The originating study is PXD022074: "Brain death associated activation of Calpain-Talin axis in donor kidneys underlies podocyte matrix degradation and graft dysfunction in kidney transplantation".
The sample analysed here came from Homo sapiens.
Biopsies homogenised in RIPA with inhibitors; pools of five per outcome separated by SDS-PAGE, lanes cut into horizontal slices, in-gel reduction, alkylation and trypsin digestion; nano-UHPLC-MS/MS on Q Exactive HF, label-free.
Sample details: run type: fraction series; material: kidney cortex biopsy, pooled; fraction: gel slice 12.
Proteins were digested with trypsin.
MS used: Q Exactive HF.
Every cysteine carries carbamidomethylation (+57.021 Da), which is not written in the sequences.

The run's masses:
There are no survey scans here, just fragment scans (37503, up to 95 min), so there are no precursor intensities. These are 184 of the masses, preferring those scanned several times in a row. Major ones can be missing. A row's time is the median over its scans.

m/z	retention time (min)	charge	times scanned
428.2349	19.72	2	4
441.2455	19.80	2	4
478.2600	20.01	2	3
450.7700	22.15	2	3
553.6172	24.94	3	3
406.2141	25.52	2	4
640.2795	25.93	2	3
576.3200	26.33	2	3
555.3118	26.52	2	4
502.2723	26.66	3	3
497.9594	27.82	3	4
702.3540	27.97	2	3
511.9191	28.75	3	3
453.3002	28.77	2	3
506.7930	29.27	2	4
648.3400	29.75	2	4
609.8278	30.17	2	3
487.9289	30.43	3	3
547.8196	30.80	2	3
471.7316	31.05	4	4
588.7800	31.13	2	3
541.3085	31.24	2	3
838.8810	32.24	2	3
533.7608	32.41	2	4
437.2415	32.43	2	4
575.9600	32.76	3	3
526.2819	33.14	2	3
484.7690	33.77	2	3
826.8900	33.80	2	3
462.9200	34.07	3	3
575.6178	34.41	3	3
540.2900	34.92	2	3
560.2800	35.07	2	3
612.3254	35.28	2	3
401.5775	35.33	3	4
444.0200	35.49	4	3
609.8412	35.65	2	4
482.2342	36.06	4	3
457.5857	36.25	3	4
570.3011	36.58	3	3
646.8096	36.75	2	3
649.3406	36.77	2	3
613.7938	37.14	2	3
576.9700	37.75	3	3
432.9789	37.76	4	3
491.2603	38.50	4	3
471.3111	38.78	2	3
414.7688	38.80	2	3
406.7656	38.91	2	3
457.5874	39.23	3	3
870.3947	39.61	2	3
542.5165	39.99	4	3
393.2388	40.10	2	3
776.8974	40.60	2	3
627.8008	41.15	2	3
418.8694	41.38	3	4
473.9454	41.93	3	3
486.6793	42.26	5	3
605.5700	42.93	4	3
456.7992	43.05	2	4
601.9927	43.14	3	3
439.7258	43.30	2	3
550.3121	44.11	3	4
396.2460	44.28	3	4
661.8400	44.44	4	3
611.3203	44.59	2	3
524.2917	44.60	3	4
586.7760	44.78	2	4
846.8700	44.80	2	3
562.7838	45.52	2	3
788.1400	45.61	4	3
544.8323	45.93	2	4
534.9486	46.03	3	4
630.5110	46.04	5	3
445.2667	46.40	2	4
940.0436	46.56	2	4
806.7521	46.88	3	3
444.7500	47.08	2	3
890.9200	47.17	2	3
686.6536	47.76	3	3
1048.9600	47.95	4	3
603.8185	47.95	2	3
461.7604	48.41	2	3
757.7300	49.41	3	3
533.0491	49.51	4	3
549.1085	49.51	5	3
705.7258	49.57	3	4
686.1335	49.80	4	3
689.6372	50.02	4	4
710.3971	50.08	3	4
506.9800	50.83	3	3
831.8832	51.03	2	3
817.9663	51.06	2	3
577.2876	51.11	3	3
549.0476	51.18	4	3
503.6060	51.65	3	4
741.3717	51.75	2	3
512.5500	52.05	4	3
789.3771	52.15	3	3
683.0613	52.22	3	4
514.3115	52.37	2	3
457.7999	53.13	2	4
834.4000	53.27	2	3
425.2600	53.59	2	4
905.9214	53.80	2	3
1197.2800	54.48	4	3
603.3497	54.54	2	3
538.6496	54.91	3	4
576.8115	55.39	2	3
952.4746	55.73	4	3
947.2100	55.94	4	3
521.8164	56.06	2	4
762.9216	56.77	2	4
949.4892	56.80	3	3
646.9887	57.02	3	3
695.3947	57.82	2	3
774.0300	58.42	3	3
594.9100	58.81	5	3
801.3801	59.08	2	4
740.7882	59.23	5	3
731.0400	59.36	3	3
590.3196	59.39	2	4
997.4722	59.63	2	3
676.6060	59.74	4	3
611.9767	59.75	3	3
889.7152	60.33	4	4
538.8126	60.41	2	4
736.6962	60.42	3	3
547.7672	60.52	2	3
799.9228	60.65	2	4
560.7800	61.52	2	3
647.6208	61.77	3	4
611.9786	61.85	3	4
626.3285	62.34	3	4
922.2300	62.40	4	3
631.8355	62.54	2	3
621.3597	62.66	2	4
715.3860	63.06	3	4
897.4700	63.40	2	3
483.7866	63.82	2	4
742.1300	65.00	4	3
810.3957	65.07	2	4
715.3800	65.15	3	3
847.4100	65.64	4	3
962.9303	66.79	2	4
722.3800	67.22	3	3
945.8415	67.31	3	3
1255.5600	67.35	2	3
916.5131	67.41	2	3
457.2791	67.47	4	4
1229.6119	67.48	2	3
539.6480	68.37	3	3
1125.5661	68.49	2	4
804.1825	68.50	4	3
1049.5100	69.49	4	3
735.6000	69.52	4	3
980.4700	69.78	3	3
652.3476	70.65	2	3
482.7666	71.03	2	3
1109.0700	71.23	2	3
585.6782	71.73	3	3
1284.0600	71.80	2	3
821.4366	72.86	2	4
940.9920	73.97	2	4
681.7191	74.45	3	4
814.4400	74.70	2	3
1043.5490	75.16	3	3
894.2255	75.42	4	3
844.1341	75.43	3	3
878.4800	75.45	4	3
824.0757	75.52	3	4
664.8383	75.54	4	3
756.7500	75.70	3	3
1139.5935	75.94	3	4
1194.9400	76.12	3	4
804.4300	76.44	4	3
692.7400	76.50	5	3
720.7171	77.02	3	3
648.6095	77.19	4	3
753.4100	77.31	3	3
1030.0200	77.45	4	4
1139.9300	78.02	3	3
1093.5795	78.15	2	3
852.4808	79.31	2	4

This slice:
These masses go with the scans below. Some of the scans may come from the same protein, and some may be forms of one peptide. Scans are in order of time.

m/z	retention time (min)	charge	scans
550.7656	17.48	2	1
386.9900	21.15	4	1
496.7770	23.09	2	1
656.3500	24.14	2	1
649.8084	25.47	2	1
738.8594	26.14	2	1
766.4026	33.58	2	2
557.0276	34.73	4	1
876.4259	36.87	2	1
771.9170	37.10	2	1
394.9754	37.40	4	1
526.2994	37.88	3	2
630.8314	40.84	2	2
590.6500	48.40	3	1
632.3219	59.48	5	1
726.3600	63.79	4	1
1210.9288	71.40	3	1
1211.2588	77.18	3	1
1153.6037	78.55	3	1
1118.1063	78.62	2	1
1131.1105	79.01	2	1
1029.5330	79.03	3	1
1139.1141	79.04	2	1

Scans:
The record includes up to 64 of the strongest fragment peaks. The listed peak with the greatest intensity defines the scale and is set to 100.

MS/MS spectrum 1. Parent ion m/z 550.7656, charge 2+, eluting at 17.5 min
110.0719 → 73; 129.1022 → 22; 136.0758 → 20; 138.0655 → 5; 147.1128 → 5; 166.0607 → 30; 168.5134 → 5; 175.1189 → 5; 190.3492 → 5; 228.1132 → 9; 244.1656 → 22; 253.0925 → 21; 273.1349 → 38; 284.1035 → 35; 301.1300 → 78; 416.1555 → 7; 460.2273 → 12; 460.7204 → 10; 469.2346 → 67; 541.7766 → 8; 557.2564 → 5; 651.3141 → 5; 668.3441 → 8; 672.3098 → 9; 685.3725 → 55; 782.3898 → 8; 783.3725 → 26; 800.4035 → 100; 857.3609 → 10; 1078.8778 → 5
Plausible peptides: {"YHDGNRNPK": "near certain"}
Annotated peaks:
110.0719: imm(H)
129.1022: y1-H2O
136.0758: imm(Y)
147.1128: y1
244.1656: y2
253.0925: internal HD
273.1349: a2
301.1300: b2
416.1555: b3
460.2273: y8-H2O(2+)
460.7204: y8-NH3(2+)
469.2346: y8(2+)
668.3441: y6-NH3
685.3725: y6
782.3898: y7-H2O
783.3725: y7-NH3
800.4035: y7
857.3609: b7

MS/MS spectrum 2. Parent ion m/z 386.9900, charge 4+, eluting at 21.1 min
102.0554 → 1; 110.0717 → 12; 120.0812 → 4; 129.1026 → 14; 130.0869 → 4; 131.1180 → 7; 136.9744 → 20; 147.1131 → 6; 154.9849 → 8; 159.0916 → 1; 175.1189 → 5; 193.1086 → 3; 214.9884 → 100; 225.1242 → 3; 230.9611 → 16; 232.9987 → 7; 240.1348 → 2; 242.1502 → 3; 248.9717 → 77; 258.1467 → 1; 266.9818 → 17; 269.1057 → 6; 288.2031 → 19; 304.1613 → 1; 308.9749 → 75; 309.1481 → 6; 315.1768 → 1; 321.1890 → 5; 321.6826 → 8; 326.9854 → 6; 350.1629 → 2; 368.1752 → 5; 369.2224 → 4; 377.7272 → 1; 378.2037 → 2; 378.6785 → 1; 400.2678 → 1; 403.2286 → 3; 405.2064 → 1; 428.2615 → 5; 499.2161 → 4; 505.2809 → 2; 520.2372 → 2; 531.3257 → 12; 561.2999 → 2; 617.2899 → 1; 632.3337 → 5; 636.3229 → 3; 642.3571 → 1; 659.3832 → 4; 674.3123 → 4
Plausible peptides: {"TGRLFGGLVLDIKR": "long shot"}
Annotated peaks:
120.0812: imm(F)
175.1189: y1
315.1768: b3
400.2678: a4
428.2615: b4
531.3257: y4

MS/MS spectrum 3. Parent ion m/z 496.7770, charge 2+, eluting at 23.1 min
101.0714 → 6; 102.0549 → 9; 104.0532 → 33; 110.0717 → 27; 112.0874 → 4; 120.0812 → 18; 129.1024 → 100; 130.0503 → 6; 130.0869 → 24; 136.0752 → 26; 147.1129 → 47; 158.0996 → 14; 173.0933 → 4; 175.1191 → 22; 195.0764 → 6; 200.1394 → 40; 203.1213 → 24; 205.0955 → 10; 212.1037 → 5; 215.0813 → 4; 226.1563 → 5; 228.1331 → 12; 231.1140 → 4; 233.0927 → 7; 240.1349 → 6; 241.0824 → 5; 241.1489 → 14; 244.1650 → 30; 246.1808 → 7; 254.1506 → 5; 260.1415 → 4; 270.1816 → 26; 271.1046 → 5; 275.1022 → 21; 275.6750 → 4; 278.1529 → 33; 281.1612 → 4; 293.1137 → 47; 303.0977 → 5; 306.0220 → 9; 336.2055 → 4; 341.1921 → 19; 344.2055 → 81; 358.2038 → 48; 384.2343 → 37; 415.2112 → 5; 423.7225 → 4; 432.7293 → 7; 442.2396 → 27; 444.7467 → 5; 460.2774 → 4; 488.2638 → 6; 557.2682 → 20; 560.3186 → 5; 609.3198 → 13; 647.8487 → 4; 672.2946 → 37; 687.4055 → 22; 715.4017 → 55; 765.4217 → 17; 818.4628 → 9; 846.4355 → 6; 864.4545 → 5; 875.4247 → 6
Plausible peptides: {"NIRPPHMK": "near certain"}
Annotated peaks:
104.0532: imm(M)
110.0717: imm(H)
112.0874: imm(R-NH3)
129.1024: y1-H2O
130.0869: y1-NH3
147.1129: y1
200.1394: a2
228.1331: b2
241.1489: b4(2+)
260.1415: y2-H2O
278.1529: y2
281.1612: b5-NH3(2+)
358.2038: b6(2+)
384.2343: b3
415.2112: y3
423.7225: b7(2+)
488.2638: prec-NH3(2+)
609.3198: y5
687.4055: a6
715.4017: b6
765.4217: y6
846.4355: b7

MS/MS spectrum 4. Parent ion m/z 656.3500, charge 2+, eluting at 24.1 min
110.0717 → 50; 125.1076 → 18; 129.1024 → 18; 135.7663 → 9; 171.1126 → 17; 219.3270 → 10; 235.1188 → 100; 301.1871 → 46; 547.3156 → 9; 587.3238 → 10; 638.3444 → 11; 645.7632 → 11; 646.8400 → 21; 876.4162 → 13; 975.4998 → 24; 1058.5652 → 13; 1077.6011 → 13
Plausible peptides: not identified

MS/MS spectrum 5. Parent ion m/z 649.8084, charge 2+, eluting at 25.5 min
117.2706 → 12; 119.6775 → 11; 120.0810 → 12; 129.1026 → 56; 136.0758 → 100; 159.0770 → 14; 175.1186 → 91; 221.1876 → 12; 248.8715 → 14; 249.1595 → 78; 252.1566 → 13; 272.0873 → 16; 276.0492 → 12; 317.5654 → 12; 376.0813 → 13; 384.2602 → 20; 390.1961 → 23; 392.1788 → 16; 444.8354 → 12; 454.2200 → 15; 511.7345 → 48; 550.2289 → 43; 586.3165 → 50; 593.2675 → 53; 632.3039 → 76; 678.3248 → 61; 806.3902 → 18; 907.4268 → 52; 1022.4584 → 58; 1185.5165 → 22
Plausible peptides: {"IYDTQKEMDR": "near certain"}
Annotated peaks:
136.0758: imm(Y)
175.1186: y1
249.1595: a2
392.1788: b3
454.2200: y7(2+)
511.7345: y8(2+)
550.2289: y4
593.2675: y9(2+)
678.3248: y5
806.3902: y6
907.4268: y7
1022.4584: y8
1185.5165: y9

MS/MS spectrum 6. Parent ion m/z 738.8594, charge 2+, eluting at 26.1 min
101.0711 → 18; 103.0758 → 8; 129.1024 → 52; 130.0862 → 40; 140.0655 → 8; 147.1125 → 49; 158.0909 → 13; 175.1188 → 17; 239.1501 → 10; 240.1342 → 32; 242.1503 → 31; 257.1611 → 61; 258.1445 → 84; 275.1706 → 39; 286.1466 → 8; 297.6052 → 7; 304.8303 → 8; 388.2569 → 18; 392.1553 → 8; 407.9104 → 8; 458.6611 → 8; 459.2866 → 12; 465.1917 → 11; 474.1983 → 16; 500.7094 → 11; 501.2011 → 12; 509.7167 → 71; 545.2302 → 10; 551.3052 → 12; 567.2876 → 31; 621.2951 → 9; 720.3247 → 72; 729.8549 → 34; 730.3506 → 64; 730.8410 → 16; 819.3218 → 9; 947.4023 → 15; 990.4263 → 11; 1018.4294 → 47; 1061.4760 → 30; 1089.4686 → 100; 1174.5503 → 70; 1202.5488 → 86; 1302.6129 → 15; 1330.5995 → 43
Plausible peptides: {"EMDREASQAALQK": "near certain"}
Annotated peaks:
101.0711: imm(Q)
129.1024: y1-H2O
130.0862: y1-NH3
147.1125: y1
242.1503: internal LQ
257.1611: y2-H2O
258.1445: y2-NH3
275.1706: y2
388.2569: y3
459.2866: y4
465.1917: b8-H2O(2+)
474.1983: b8(2+)
500.7094: b9-H2O(2+)
501.2011: b9-NH3(2+)
509.7167: b9(2+)
545.2302: b10(2+)
551.3052: y10(2+)
729.8549: prec-H2O(2+)
730.3506: prec-NH3(2+)
819.3218: b7
947.4023: b8
990.4263: a9
1018.4294: b9
1089.4686: b10
1174.5503: a11
1202.5488: b11
1302.6129: a12
1330.5995: b12

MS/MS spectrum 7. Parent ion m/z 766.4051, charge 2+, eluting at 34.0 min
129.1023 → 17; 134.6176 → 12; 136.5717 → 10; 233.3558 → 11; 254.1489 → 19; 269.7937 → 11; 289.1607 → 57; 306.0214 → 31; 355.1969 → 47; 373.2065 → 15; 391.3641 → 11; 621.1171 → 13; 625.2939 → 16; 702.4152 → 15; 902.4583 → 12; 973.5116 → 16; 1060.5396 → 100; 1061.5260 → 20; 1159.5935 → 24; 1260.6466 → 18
Plausible peptides: {"GTITVSAQELKDNR": "very likely"}
Annotated peaks:
254.1489: b3-H2O
289.1607: y2
355.1969: b4-H2O
373.2065: b4
902.4583: y7
973.5116: y8
1060.5396: y9
1159.5935: y10
1260.6466: y11

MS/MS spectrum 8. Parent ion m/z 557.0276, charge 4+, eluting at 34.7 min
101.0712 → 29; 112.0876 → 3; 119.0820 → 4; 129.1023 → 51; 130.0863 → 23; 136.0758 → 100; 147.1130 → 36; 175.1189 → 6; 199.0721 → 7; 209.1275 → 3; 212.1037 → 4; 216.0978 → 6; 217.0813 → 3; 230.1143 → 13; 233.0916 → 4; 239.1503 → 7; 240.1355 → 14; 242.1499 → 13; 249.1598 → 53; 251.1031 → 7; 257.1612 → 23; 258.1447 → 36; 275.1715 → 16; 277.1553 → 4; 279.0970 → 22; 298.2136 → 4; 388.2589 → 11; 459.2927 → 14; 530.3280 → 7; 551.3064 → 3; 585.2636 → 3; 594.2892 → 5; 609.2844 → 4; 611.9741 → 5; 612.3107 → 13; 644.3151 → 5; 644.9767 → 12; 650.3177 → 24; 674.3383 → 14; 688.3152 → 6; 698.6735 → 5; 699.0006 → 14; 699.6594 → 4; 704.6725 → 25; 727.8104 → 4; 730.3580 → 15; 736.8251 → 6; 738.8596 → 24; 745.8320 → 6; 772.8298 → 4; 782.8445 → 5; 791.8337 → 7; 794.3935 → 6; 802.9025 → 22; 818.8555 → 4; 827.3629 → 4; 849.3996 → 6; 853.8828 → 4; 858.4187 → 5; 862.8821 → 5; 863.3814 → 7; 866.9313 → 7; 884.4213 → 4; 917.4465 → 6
Compared with scan 6, this peptide measures about 748.38 Da heavier. Recurring here: that scan's y1, y2, y3, y4 and y10(2+).
Plausible peptides: {"IYDTQKEMDREASQAALQK": "near certain"}
Annotated peaks:
101.0712: imm(Q)
112.0876: imm(R-NH3)
129.1023: y1-H2O
130.0863: y1-NH3
136.0758: imm(Y)
147.1130: y1
199.0721: internal DT-H2O
212.1037: internal TQ-H2O
216.0978: internal SQ
217.0813: internal DT
230.1143: internal TQ
242.1499: internal LQ
249.1598: a2
251.1031: internal YD-CO
257.1612: y2-H2O
258.1447: y2-NH3
275.1715: y2
277.1553: b2
279.0970: internal YD
388.2589: y3
459.2927: y4
530.3280: y5
551.3064: y10(2+)
611.9741: y16(3+)
650.3177: y17(3+)
674.3383: y12(2+)
704.6725: y18(3+)
738.8596: y13(2+)
794.3935: y14-NH3(2+)
802.9025: y14(2+)
858.4187: y15-NH3(2+)
866.9313: y15(2+)

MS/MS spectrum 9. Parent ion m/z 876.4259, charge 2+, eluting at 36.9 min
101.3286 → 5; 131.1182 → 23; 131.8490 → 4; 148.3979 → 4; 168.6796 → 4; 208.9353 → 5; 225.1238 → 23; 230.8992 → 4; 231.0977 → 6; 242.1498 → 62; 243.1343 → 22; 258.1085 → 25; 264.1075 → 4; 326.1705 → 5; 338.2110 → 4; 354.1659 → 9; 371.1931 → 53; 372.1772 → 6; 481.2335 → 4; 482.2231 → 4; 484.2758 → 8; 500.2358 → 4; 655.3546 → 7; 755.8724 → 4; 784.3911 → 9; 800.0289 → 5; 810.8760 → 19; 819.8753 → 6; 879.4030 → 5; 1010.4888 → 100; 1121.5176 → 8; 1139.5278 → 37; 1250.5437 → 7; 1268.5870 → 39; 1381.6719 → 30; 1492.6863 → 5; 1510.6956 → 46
Plausible peptides: {"IQELEEPEERHTEL": "near certain"}
Annotated peaks:
225.1238: b2-NH3
231.0977: internal TE
242.1498: b2
243.1343: y2-H2O
258.1085: internal QE
354.1659: b3-NH3
371.1931: b3
372.1772: internal ELE
481.2335: y4-H2O
484.2758: b4
500.2358: internal QELE
655.3546: y5
784.3911: y6
810.8760: b13(2+)
819.8753: y13(2+)
1010.4888: y8
1121.5176: y9-H2O
1139.5278: y9
1250.5437: y10-H2O
1268.5870: y10
1381.6719: y11
1492.6863: y12-H2O
1510.6956: y12

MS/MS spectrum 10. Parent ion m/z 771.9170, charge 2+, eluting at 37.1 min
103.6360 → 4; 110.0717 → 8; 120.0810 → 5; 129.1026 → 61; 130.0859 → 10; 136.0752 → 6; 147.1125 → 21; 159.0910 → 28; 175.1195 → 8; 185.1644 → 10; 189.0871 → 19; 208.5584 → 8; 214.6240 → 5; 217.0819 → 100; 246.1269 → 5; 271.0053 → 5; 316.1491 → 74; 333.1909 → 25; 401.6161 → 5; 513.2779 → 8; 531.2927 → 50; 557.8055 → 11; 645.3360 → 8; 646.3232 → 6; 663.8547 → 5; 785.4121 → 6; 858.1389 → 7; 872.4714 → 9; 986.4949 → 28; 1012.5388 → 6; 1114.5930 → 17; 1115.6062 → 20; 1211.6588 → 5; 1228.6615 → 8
Plausible peptides: {"SEVIKNNLNPTWK": "near certain"}
Annotated peaks:
129.1026: y1-H2O
130.0859: y1-NH3
147.1125: y1
159.0910: imm(W)
189.0871: a2
217.0819: b2
316.1491: b3
333.1909: y2
513.2779: y4-H2O
531.2927: y4
557.8055: y9(2+)
645.3360: y5
785.4121: b7
872.4714: y7
986.4949: y8
1012.5388: b9
1114.5930: y9
1115.6062: y9 M+1

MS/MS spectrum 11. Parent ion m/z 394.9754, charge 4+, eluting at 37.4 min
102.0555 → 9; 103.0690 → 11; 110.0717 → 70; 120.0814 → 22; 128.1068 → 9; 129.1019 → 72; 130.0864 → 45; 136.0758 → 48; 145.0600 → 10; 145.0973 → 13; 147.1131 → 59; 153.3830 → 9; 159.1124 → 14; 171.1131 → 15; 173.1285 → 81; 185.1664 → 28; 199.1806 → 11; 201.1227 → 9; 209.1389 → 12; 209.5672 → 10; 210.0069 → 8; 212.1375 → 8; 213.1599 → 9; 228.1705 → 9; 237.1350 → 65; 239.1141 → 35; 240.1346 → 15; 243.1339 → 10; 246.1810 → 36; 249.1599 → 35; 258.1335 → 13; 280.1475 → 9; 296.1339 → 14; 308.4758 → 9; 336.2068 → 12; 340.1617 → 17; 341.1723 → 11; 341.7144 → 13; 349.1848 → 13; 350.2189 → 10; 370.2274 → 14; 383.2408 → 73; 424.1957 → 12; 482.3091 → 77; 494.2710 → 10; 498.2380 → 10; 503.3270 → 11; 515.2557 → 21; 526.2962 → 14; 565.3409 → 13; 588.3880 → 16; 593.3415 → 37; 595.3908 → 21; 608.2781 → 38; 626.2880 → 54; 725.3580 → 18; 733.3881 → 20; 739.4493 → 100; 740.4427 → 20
Plausible peptides: {"TTHTGQVLGSLVHVK": "near certain"}
Annotated peaks:
110.0717: imm(H)
129.1019: y1-H2O
130.0864: y1-NH3
145.0600: internal GS
147.1131: y1
171.1131: internal LG
173.1285: internal SL-CO
185.1664: internal VL-CO
201.1227: internal SL
209.1389: internal VH-CO
213.1599: internal VL
228.1705: y2-H2O
237.1350: internal VH
239.1141: internal TH
246.1810: y2
296.1339: internal HTG
340.1617: b3
341.7144: y6(2+)
350.2189: internal LVH
370.2274: y7(2+)
383.2408: y3
424.1957: internal HTGQ
482.3091: y4
526.2962: prec(3+)
595.3908: y5
608.2781: b6-H2O
626.2880: b6
725.3580: b7
739.4493: y7

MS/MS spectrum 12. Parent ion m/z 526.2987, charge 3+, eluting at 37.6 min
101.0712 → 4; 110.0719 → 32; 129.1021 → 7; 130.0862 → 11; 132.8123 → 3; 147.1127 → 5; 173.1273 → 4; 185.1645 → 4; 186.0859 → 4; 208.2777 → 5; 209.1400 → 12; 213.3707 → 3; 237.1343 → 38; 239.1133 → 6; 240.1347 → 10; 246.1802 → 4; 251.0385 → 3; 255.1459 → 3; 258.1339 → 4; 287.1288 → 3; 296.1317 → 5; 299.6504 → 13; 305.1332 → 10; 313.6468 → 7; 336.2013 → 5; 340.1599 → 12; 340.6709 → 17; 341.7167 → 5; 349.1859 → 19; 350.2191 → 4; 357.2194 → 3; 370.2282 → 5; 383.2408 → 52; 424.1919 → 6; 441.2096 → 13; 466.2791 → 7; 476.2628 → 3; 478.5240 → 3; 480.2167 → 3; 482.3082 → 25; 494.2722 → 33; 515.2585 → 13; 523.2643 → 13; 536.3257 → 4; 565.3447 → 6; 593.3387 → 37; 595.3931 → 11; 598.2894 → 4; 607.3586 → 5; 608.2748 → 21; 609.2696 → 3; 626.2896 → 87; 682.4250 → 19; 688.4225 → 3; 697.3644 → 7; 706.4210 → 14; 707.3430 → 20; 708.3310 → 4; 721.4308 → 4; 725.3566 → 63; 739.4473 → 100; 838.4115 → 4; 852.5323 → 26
The same neutral mass as scan 11, in a different charge state and at about the same time. The peaks in common include that scan's y1, y2, y3, y4, y5, y6(2+), y7 and y7(2+).
Plausible peptides: {"TTHTGQVLGSLVHVK": "near certain"}
Annotated peaks:
101.0712: imm(Q)
110.0719: imm(H)
129.1021: y1-H2O
130.0862: y1-NH3
147.1127: y1
186.0859: internal GQ
209.1400: internal VH-CO
237.1343: internal VH
239.1133: internal TH
246.1802: y2
305.1332: b6-NH3(2+)
313.6468: b6(2+)
336.2013: internal VHV
340.1599: b3
341.7167: y6(2+)
350.2191: internal LVH
370.2282: y7(2+)
383.2408: y3
424.1919: internal HTGQ
441.2096: b4
480.2167: b5-H2O
482.3082: y4
595.3931: y5
608.2748: b6-H2O
609.2696: b6-NH3
626.2896: b6
682.4250: y6
697.3644: a7
707.3430: b7-H2O
708.3310: b7-NH3
721.4308: y7-H2O
725.3566: b7
739.4473: y7
852.5323: y8

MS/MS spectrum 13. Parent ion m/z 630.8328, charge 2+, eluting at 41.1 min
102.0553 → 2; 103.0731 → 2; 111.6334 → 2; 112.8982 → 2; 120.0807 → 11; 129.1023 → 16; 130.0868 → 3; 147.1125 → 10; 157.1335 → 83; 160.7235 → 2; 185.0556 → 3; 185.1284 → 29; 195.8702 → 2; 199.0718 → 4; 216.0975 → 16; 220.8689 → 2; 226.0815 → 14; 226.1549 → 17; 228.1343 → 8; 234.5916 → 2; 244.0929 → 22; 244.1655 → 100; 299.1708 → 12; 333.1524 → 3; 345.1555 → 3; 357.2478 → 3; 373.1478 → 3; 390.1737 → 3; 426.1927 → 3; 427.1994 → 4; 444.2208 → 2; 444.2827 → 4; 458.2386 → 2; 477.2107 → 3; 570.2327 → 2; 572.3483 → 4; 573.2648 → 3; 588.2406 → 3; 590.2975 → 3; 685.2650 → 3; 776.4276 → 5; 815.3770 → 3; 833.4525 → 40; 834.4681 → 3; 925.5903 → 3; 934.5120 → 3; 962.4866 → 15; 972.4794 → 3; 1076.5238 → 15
Plausible peptides: {"ALNEGGFQSIPK": "near certain"}
Annotated peaks:
102.0553: imm(E)
120.0807: imm(F)
129.1023: y1-H2O
130.0868: y1-NH3
147.1125: y1
157.1335: a2
185.1284: b2
216.0975: internal QS
226.0815: internal NE-H2O
226.1549: y2-H2O
228.1343: internal LN
244.0929: internal NE
244.1655: y2
299.1708: b3
333.1524: internal GFQ
357.2478: y3
390.1737: internal GGFQ
444.2827: y4
572.3483: y5
776.4276: y7
833.4525: y8
962.4866: y9
1076.5238: y10

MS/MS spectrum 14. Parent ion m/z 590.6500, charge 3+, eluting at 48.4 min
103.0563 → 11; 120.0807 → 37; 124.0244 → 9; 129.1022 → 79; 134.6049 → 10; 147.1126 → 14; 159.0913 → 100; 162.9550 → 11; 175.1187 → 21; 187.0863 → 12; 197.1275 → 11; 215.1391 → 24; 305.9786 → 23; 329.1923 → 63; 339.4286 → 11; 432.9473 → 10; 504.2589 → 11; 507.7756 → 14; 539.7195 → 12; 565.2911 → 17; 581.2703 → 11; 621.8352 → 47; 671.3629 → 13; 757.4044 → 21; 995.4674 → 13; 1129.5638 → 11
Plausible peptides: {"ELWVIDEKNWKPGR": "near certain"}
Annotated peaks:
159.0913: imm(W)
175.1187: y1
215.1391: a2
329.1923: y3
507.7756: y8(2+)
565.2911: y9(2+)
621.8352: y10(2+)
671.3629: y11(2+)
757.4044: y6
1129.5638: y9

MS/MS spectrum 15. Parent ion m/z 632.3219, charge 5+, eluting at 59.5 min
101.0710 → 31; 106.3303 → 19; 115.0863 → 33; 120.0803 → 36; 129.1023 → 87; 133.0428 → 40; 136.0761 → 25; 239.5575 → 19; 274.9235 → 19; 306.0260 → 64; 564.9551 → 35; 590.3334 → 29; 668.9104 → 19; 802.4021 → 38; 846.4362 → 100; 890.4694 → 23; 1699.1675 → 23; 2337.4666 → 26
Plausible peptides: {"AAQIGAHTLSGACLDPGAFKELFPDWKEK": "toss-up"}
Annotated peaks:
101.0710: imm(Q)
115.0863: a2
120.0803: imm(F)
129.1023: y1-H2O
133.0428: imm(C(cam))
590.3334: y4
802.4021: y6
846.4362: y14(2+)

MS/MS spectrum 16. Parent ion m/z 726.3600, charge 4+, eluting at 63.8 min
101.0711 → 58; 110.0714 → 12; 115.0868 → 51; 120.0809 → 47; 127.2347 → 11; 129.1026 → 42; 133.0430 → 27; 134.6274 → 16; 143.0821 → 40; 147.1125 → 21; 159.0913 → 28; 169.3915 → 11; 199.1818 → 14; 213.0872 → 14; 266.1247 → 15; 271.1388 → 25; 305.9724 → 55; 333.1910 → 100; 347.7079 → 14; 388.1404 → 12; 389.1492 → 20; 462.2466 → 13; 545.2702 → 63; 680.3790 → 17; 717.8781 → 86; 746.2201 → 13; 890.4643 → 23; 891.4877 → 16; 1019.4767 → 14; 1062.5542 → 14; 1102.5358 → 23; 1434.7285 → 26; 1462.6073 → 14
Plausible peptides: {"AAQIGAHTLSGACLDPGAFKELFPDWK as its M+2 isotope": "very likely"}
Annotated peaks:
101.0711: imm(Q)
110.0714: imm(H)
115.0868: a2
120.0809: imm(F)
129.1026: y1-H2O
133.0430: imm(C(cam))
143.0821: b2
147.1125: y1
159.0913: imm(W)
213.0872: internal DP
266.1247: internal GAH
271.1388: b3
333.1910: y2
389.1492: internal CLD
545.2702: y4
717.8781: y12(2+)
1019.4767: y18(2+)
1062.5542: y8
1434.7285: y12

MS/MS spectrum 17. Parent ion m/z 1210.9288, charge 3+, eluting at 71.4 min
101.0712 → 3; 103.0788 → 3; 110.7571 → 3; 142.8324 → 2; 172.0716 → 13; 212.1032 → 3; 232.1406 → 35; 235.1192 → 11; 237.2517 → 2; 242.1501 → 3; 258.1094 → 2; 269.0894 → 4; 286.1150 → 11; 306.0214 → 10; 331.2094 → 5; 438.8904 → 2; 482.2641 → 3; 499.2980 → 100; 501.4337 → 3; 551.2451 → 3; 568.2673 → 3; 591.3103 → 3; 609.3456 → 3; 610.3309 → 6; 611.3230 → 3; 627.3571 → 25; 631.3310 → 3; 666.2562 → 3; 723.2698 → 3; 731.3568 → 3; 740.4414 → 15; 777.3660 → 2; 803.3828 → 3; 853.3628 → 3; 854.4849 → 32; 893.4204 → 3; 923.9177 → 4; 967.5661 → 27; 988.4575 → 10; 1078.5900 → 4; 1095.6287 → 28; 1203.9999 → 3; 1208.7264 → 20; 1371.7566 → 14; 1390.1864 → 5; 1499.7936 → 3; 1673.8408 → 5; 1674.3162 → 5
Plausible peptides: {"NGNPNGEGLPHWPLFDQEEQYLQLNLQPAVGR": "very likely"}
Annotated peaks:
101.0712: imm(Q)
172.0716: b2
212.1032: internal NP
232.1406: y2
235.1192: internal PH
242.1501: internal LQ
258.1094: internal QE
269.0894: b3-NH3
286.1150: b3
331.2094: y3
499.2980: y5
610.3309: y6-NH3
627.3571: y6
631.3310: internal PHWPL
723.2698: b8-NH3
740.4414: y7
854.4849: y8
967.5661: y9
1095.6287: y10

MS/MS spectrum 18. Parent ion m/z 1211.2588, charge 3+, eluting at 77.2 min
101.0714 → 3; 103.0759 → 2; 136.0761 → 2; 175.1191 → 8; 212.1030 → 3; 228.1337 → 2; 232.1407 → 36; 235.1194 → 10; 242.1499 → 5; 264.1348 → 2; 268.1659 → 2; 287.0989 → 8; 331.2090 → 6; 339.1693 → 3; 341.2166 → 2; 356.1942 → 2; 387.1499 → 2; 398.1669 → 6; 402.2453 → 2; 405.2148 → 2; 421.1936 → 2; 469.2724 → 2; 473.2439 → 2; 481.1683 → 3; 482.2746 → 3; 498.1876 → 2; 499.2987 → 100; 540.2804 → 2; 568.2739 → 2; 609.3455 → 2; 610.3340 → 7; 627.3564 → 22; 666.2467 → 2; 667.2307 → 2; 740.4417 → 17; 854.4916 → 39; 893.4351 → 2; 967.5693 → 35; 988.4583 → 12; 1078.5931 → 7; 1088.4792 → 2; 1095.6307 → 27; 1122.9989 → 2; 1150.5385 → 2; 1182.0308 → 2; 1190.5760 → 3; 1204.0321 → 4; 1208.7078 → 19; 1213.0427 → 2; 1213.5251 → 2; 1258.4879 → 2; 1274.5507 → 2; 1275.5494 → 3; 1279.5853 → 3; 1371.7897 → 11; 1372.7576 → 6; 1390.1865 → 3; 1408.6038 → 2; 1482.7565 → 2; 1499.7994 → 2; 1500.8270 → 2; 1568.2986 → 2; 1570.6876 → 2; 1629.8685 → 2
Compared with scan 17, this peptide measures about 0.99 Da heavier. Shared peaks include scan 17's y2, y3, y5, y6, y7, y8, y9 and y10. Moved by the same mass: scan 17's b3 to 287.0989.
Plausible peptides: {"N(deam)GNPNGEGLPHWPLFDQEEQYLQLNLQPAVGR": "very likely", "NGN(deam)PNGEGLPHWPLFDQEEQYLQLNLQPAVGR": "long shot"}
The fragments leave the site open.
Annotated peaks, assuming the first:
101.0714: imm(Q)
136.0761: imm(Y)
175.1191: y1
212.1030: internal NP
228.1337: internal LN
232.1407: y2
235.1194: internal PH
242.1499: internal LQ
268.1659: internal GLP
287.0989: b3
331.2090: y3
341.2166: internal LNL
356.1942: internal QLN
387.1499: internal QEE
398.1669: internal PNGE
402.2453: y4
405.2148: internal QYL
481.1683: b5-NH3
482.2746: y5-NH3
498.1876: b5
499.2987: y5
568.2739: internal PNGEGL
610.3340: y6-NH3
627.3564: y6
666.2467: b7-H2O
667.2307: b7-NH3
740.4417: y7
854.4916: y8
967.5693: y9
1078.5931: y10-NH3
1088.4792: b11
1095.6307: y10
1204.0321: b21-NH3(2+)
1208.7078: y11
1274.5507: b12
1275.5494: b12 M+1
1371.7897: y12

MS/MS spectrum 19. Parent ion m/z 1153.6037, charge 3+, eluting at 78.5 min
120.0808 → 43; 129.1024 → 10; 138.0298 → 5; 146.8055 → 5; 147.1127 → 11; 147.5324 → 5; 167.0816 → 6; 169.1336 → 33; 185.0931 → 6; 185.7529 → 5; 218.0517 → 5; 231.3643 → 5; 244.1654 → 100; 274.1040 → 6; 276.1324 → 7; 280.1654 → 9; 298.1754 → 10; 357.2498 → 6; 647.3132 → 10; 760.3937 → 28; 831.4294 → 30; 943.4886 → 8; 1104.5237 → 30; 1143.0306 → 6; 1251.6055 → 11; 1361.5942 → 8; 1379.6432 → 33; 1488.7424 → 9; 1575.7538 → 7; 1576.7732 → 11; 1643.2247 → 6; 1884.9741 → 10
Plausible peptides: {"(ac)-HPQELLASADFQPVPSIVGVNNNEFGWLIPK": "long shot"}
Annotated peaks:
120.0808: imm(F)
129.1024: y1-H2O
147.1127: y1
167.0816: internal PS-H2O
185.0931: internal PS
244.1654: y2
274.1040: internal SAD
276.1324: internal FQ
280.1654: internal PSI-H2O
298.1754: internal PSI
357.2498: y3
647.3132: b5
760.3937: b6
831.4294: b7
1104.5237: b10
1251.6055: b11
1379.6432: b12
1575.7538: b14

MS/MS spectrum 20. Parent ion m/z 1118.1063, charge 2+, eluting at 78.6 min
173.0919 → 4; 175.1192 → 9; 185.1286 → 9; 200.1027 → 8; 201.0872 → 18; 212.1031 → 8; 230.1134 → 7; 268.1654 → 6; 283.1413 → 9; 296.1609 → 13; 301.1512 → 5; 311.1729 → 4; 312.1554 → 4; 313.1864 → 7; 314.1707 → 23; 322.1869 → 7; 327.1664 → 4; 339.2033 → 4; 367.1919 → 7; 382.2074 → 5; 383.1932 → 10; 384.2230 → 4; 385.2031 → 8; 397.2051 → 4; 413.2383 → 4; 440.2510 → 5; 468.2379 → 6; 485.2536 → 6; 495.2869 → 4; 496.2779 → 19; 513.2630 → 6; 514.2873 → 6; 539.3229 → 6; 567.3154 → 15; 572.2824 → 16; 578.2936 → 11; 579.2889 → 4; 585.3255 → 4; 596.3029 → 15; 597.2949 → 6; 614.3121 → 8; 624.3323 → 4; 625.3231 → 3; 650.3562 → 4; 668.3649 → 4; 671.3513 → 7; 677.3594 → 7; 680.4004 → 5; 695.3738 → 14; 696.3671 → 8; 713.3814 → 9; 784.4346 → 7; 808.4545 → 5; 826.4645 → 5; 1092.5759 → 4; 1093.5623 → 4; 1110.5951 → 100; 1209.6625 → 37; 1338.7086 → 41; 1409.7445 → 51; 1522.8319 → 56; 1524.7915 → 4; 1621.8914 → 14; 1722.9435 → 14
Plausible peptides: {"EALAQTVLAEVPTQLVSYFR": "near certain"}
Annotated peaks:
173.0919: a2
175.1192: y1
185.1286: internal AL
200.1027: internal AQ
201.0872: b2
212.1031: internal QT-H2O
230.1134: internal QT
283.1413: internal AQT-H2O
296.1609: b3-H2O
301.1512: internal AQT
313.1864: internal LAQ
314.1707: b3
322.1869: y2
327.1664: internal PTQ
384.2230: internal ALAQ
385.2031: b4
397.2051: internal AEVP
413.2383: internal VLAE
440.2510: internal PTQL
485.2536: y3
513.2630: b5
572.2824: y4
596.3029: b6-H2O
597.2949: b6-NH3
614.3121: b6
671.3513: y5
695.3738: b7-H2O
713.3814: b7
784.4346: y6
808.4545: b8-H2O
826.4645: b8
1092.5759: y9-H2O
1093.5623: y9-NH3
1110.5951: y9
1209.6625: y10
1338.7086: y11
1409.7445: y12
1522.8319: y13
1621.8914: y14
1722.9435: y15

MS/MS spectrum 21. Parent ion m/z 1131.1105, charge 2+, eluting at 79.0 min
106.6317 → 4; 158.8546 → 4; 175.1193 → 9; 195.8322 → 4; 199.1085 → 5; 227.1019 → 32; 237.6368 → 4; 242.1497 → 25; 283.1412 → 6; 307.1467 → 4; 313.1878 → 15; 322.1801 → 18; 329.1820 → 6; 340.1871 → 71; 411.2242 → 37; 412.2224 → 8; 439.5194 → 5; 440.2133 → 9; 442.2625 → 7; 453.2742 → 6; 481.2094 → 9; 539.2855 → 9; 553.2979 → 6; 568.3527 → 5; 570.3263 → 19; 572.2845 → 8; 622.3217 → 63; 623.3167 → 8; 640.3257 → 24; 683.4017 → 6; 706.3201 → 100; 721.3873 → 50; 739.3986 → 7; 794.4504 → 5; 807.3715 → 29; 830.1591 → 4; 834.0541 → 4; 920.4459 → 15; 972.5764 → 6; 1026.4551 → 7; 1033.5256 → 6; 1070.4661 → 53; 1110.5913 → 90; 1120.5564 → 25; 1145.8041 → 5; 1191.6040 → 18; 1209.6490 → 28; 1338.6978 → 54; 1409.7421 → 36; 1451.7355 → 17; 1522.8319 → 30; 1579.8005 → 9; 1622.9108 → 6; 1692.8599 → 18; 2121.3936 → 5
Relative to scan 20, the neutral mass is about 26.01 Da heavier. The peaks in common include scan 20's y1, y4, y9, y10, y11, y12 and y13. Moved by the same mass: scan 20's b2 to 227.1019, b3 to 340.1871, b6 to 640.3257, b7 to 739.3986.
Plausible peptides: {"(+26)-EALAQTVLAEVPTQLVSYFR": "very likely"}
Annotated peaks:
175.1193: y1
199.1085: a2
227.1019: b2
242.1497: internal QL
313.1878: internal LAQ
322.1801: b3-H2O
329.1820: internal QTV
340.1871: b3
411.2242: b4
442.2625: internal QTVL
539.2855: b5
572.2845: y4
622.3217: b6-H2O
640.3257: b6
721.3873: b7-H2O
739.3986: b7
1110.5913: y9
1209.6490: y10
1338.6978: y11
1409.7421: y12
1522.8319: y13

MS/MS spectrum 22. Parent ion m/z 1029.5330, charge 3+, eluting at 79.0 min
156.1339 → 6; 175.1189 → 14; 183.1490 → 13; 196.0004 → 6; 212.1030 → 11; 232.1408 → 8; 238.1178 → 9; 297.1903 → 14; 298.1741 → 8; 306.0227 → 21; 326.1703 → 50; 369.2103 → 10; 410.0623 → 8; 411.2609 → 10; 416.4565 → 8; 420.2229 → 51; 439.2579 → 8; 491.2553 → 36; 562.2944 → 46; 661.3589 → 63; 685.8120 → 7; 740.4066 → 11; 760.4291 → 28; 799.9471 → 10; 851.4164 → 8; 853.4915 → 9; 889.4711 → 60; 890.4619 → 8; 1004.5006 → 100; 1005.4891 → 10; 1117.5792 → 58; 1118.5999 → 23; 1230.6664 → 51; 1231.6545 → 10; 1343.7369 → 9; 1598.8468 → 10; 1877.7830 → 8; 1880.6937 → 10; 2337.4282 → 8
Plausible peptides: {"PASPCPSPGPGHTLPPKPPSPRGTTASPKGR": "long shot"}
Annotated peaks:
175.1189: y1
232.1408: y2
238.1178: b3-H2O
760.4291: y15-NH3(2+)
1118.5999: y22(2+)
1230.6664: y25-NH3(2+)

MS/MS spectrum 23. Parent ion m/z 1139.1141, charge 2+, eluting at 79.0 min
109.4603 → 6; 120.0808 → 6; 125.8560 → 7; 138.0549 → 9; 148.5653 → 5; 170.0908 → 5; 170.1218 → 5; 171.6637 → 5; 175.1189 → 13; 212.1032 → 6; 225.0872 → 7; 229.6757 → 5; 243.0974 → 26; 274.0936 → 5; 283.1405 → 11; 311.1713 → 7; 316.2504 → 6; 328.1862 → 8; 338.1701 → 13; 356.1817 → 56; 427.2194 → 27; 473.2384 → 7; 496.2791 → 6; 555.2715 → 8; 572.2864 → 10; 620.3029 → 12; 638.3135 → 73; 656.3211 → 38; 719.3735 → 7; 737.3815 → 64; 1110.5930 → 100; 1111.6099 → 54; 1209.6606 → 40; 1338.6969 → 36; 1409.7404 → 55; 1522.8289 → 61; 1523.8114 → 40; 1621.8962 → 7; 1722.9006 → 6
Compared with scan 20, the neutral mass is about 42.02 Da heavier. Recurring here: scan 20's y1, y4, y9, y10, y11, y12, y13 and y14. Moved by the same mass: that scan's b2 to 243.0974, b3 to 356.1817, b4 to 427.2194, b5 to 555.2715, b6 to 656.3211.
Plausible peptides: {"(ac)-EALAQTVLAEVPTQLVSYFR": "very likely"}
Annotated peaks:
120.0808: imm(F)
175.1189: y1
225.0872: b2-H2O
243.0974: b2
328.1862: a3
338.1701: b3-H2O
356.1817: b3
427.2194: b4
555.2715: b5
572.2864: y4
638.3135: b6-H2O
656.3211: b6
737.3815: b7-H2O
1110.5930: y9
1209.6606: y10
1338.6969: y11
1409.7404: y12
1522.8289: y13
1621.8962: y14

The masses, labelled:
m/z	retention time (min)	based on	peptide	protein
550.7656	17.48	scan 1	YHDGNRNPK	P4HA1
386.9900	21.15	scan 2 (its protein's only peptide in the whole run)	TGRLFGGLVLDIKR (only a guess)	SLC4A8, if the peptide is right (rests on one peptide)
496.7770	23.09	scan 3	NIRPPHMK	CES2
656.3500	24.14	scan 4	unlabelled	-
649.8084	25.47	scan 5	IYDTQKEMDR	CES2
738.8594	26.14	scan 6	EMDREASQAALQK	CES2
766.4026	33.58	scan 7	GTITVSAQELKDNR	CPNE1
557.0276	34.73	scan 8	IYDTQKEMDREASQAALQK	CES2
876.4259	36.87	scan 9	IQELEEPEERHTEL	CES2
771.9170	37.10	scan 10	SEVIKNNLNPTWK	CPNE1
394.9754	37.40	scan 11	TTHTGQVLGSLVHVK	CES2
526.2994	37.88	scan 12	TTHTGQVLGSLVHVK	CES2
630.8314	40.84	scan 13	ALNEGGFQSIPK	ETFDH
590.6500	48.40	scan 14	ELWVIDEKNWKPGR	ETFDH
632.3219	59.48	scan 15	AAQIGAHTLSGACLDPGAFKELFPDWKEK (uncertain)	ETFDH, if the peptide is right
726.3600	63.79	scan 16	AAQIGAHTLSGACLDPGAFKELFPDWK as its M+2 isotope	ETFDH
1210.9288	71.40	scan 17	NGNPNGEGLPHWPLFDQEEQYLQLNLQPAVGR	CES2
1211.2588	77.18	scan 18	N(deam)GNPNGEGLPHWPLFDQEEQYLQLNLQPAVGR (site uncertain)	CES2
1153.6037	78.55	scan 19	(ac)-HPQELLASADFQPVPSIVGVNNNEFGWLIPK (only a guess)	CES2, if the peptide is right
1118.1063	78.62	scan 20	EALAQTVLAEVPTQLVSYFR	CPNE1
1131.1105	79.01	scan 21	(+26)-EALAQTVLAEVPTQLVSYFR	CPNE1
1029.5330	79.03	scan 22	PASPCPSPGPGHTLPPKPPSPRGTTASPKGR (only a guess)	-
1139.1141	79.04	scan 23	(ac)-EALAQTVLAEVPTQLVSYFR	CPNE1

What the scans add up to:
- Scans 3, 5, 6, 8, 9, 11, 12, 17 and 18: 7 peptides of Cocaine esterase (CES2, O00748). These scans cover residues 35-49, 356-374, 447-454, 497-528 and 546-559 of its 559 residues. Scan 19 may belong here too.
- Scans 7, 10, 20, 21 and 23: 3 peptides of Copine-1 (CPNE1, Q99829). These scans cover residues 125-138, 178-190 and 495-514 of its 537 residues.
- Scans 13, 14 and 16: 3 peptides of Electron transfer flavoprotein-ubiquinone oxidoreductase, mitochondrial (ETFDH, Q16134). These scans cover residues 106-132, 277-290 and 365-376 of its 617 residues. Scan 15 may belong here too.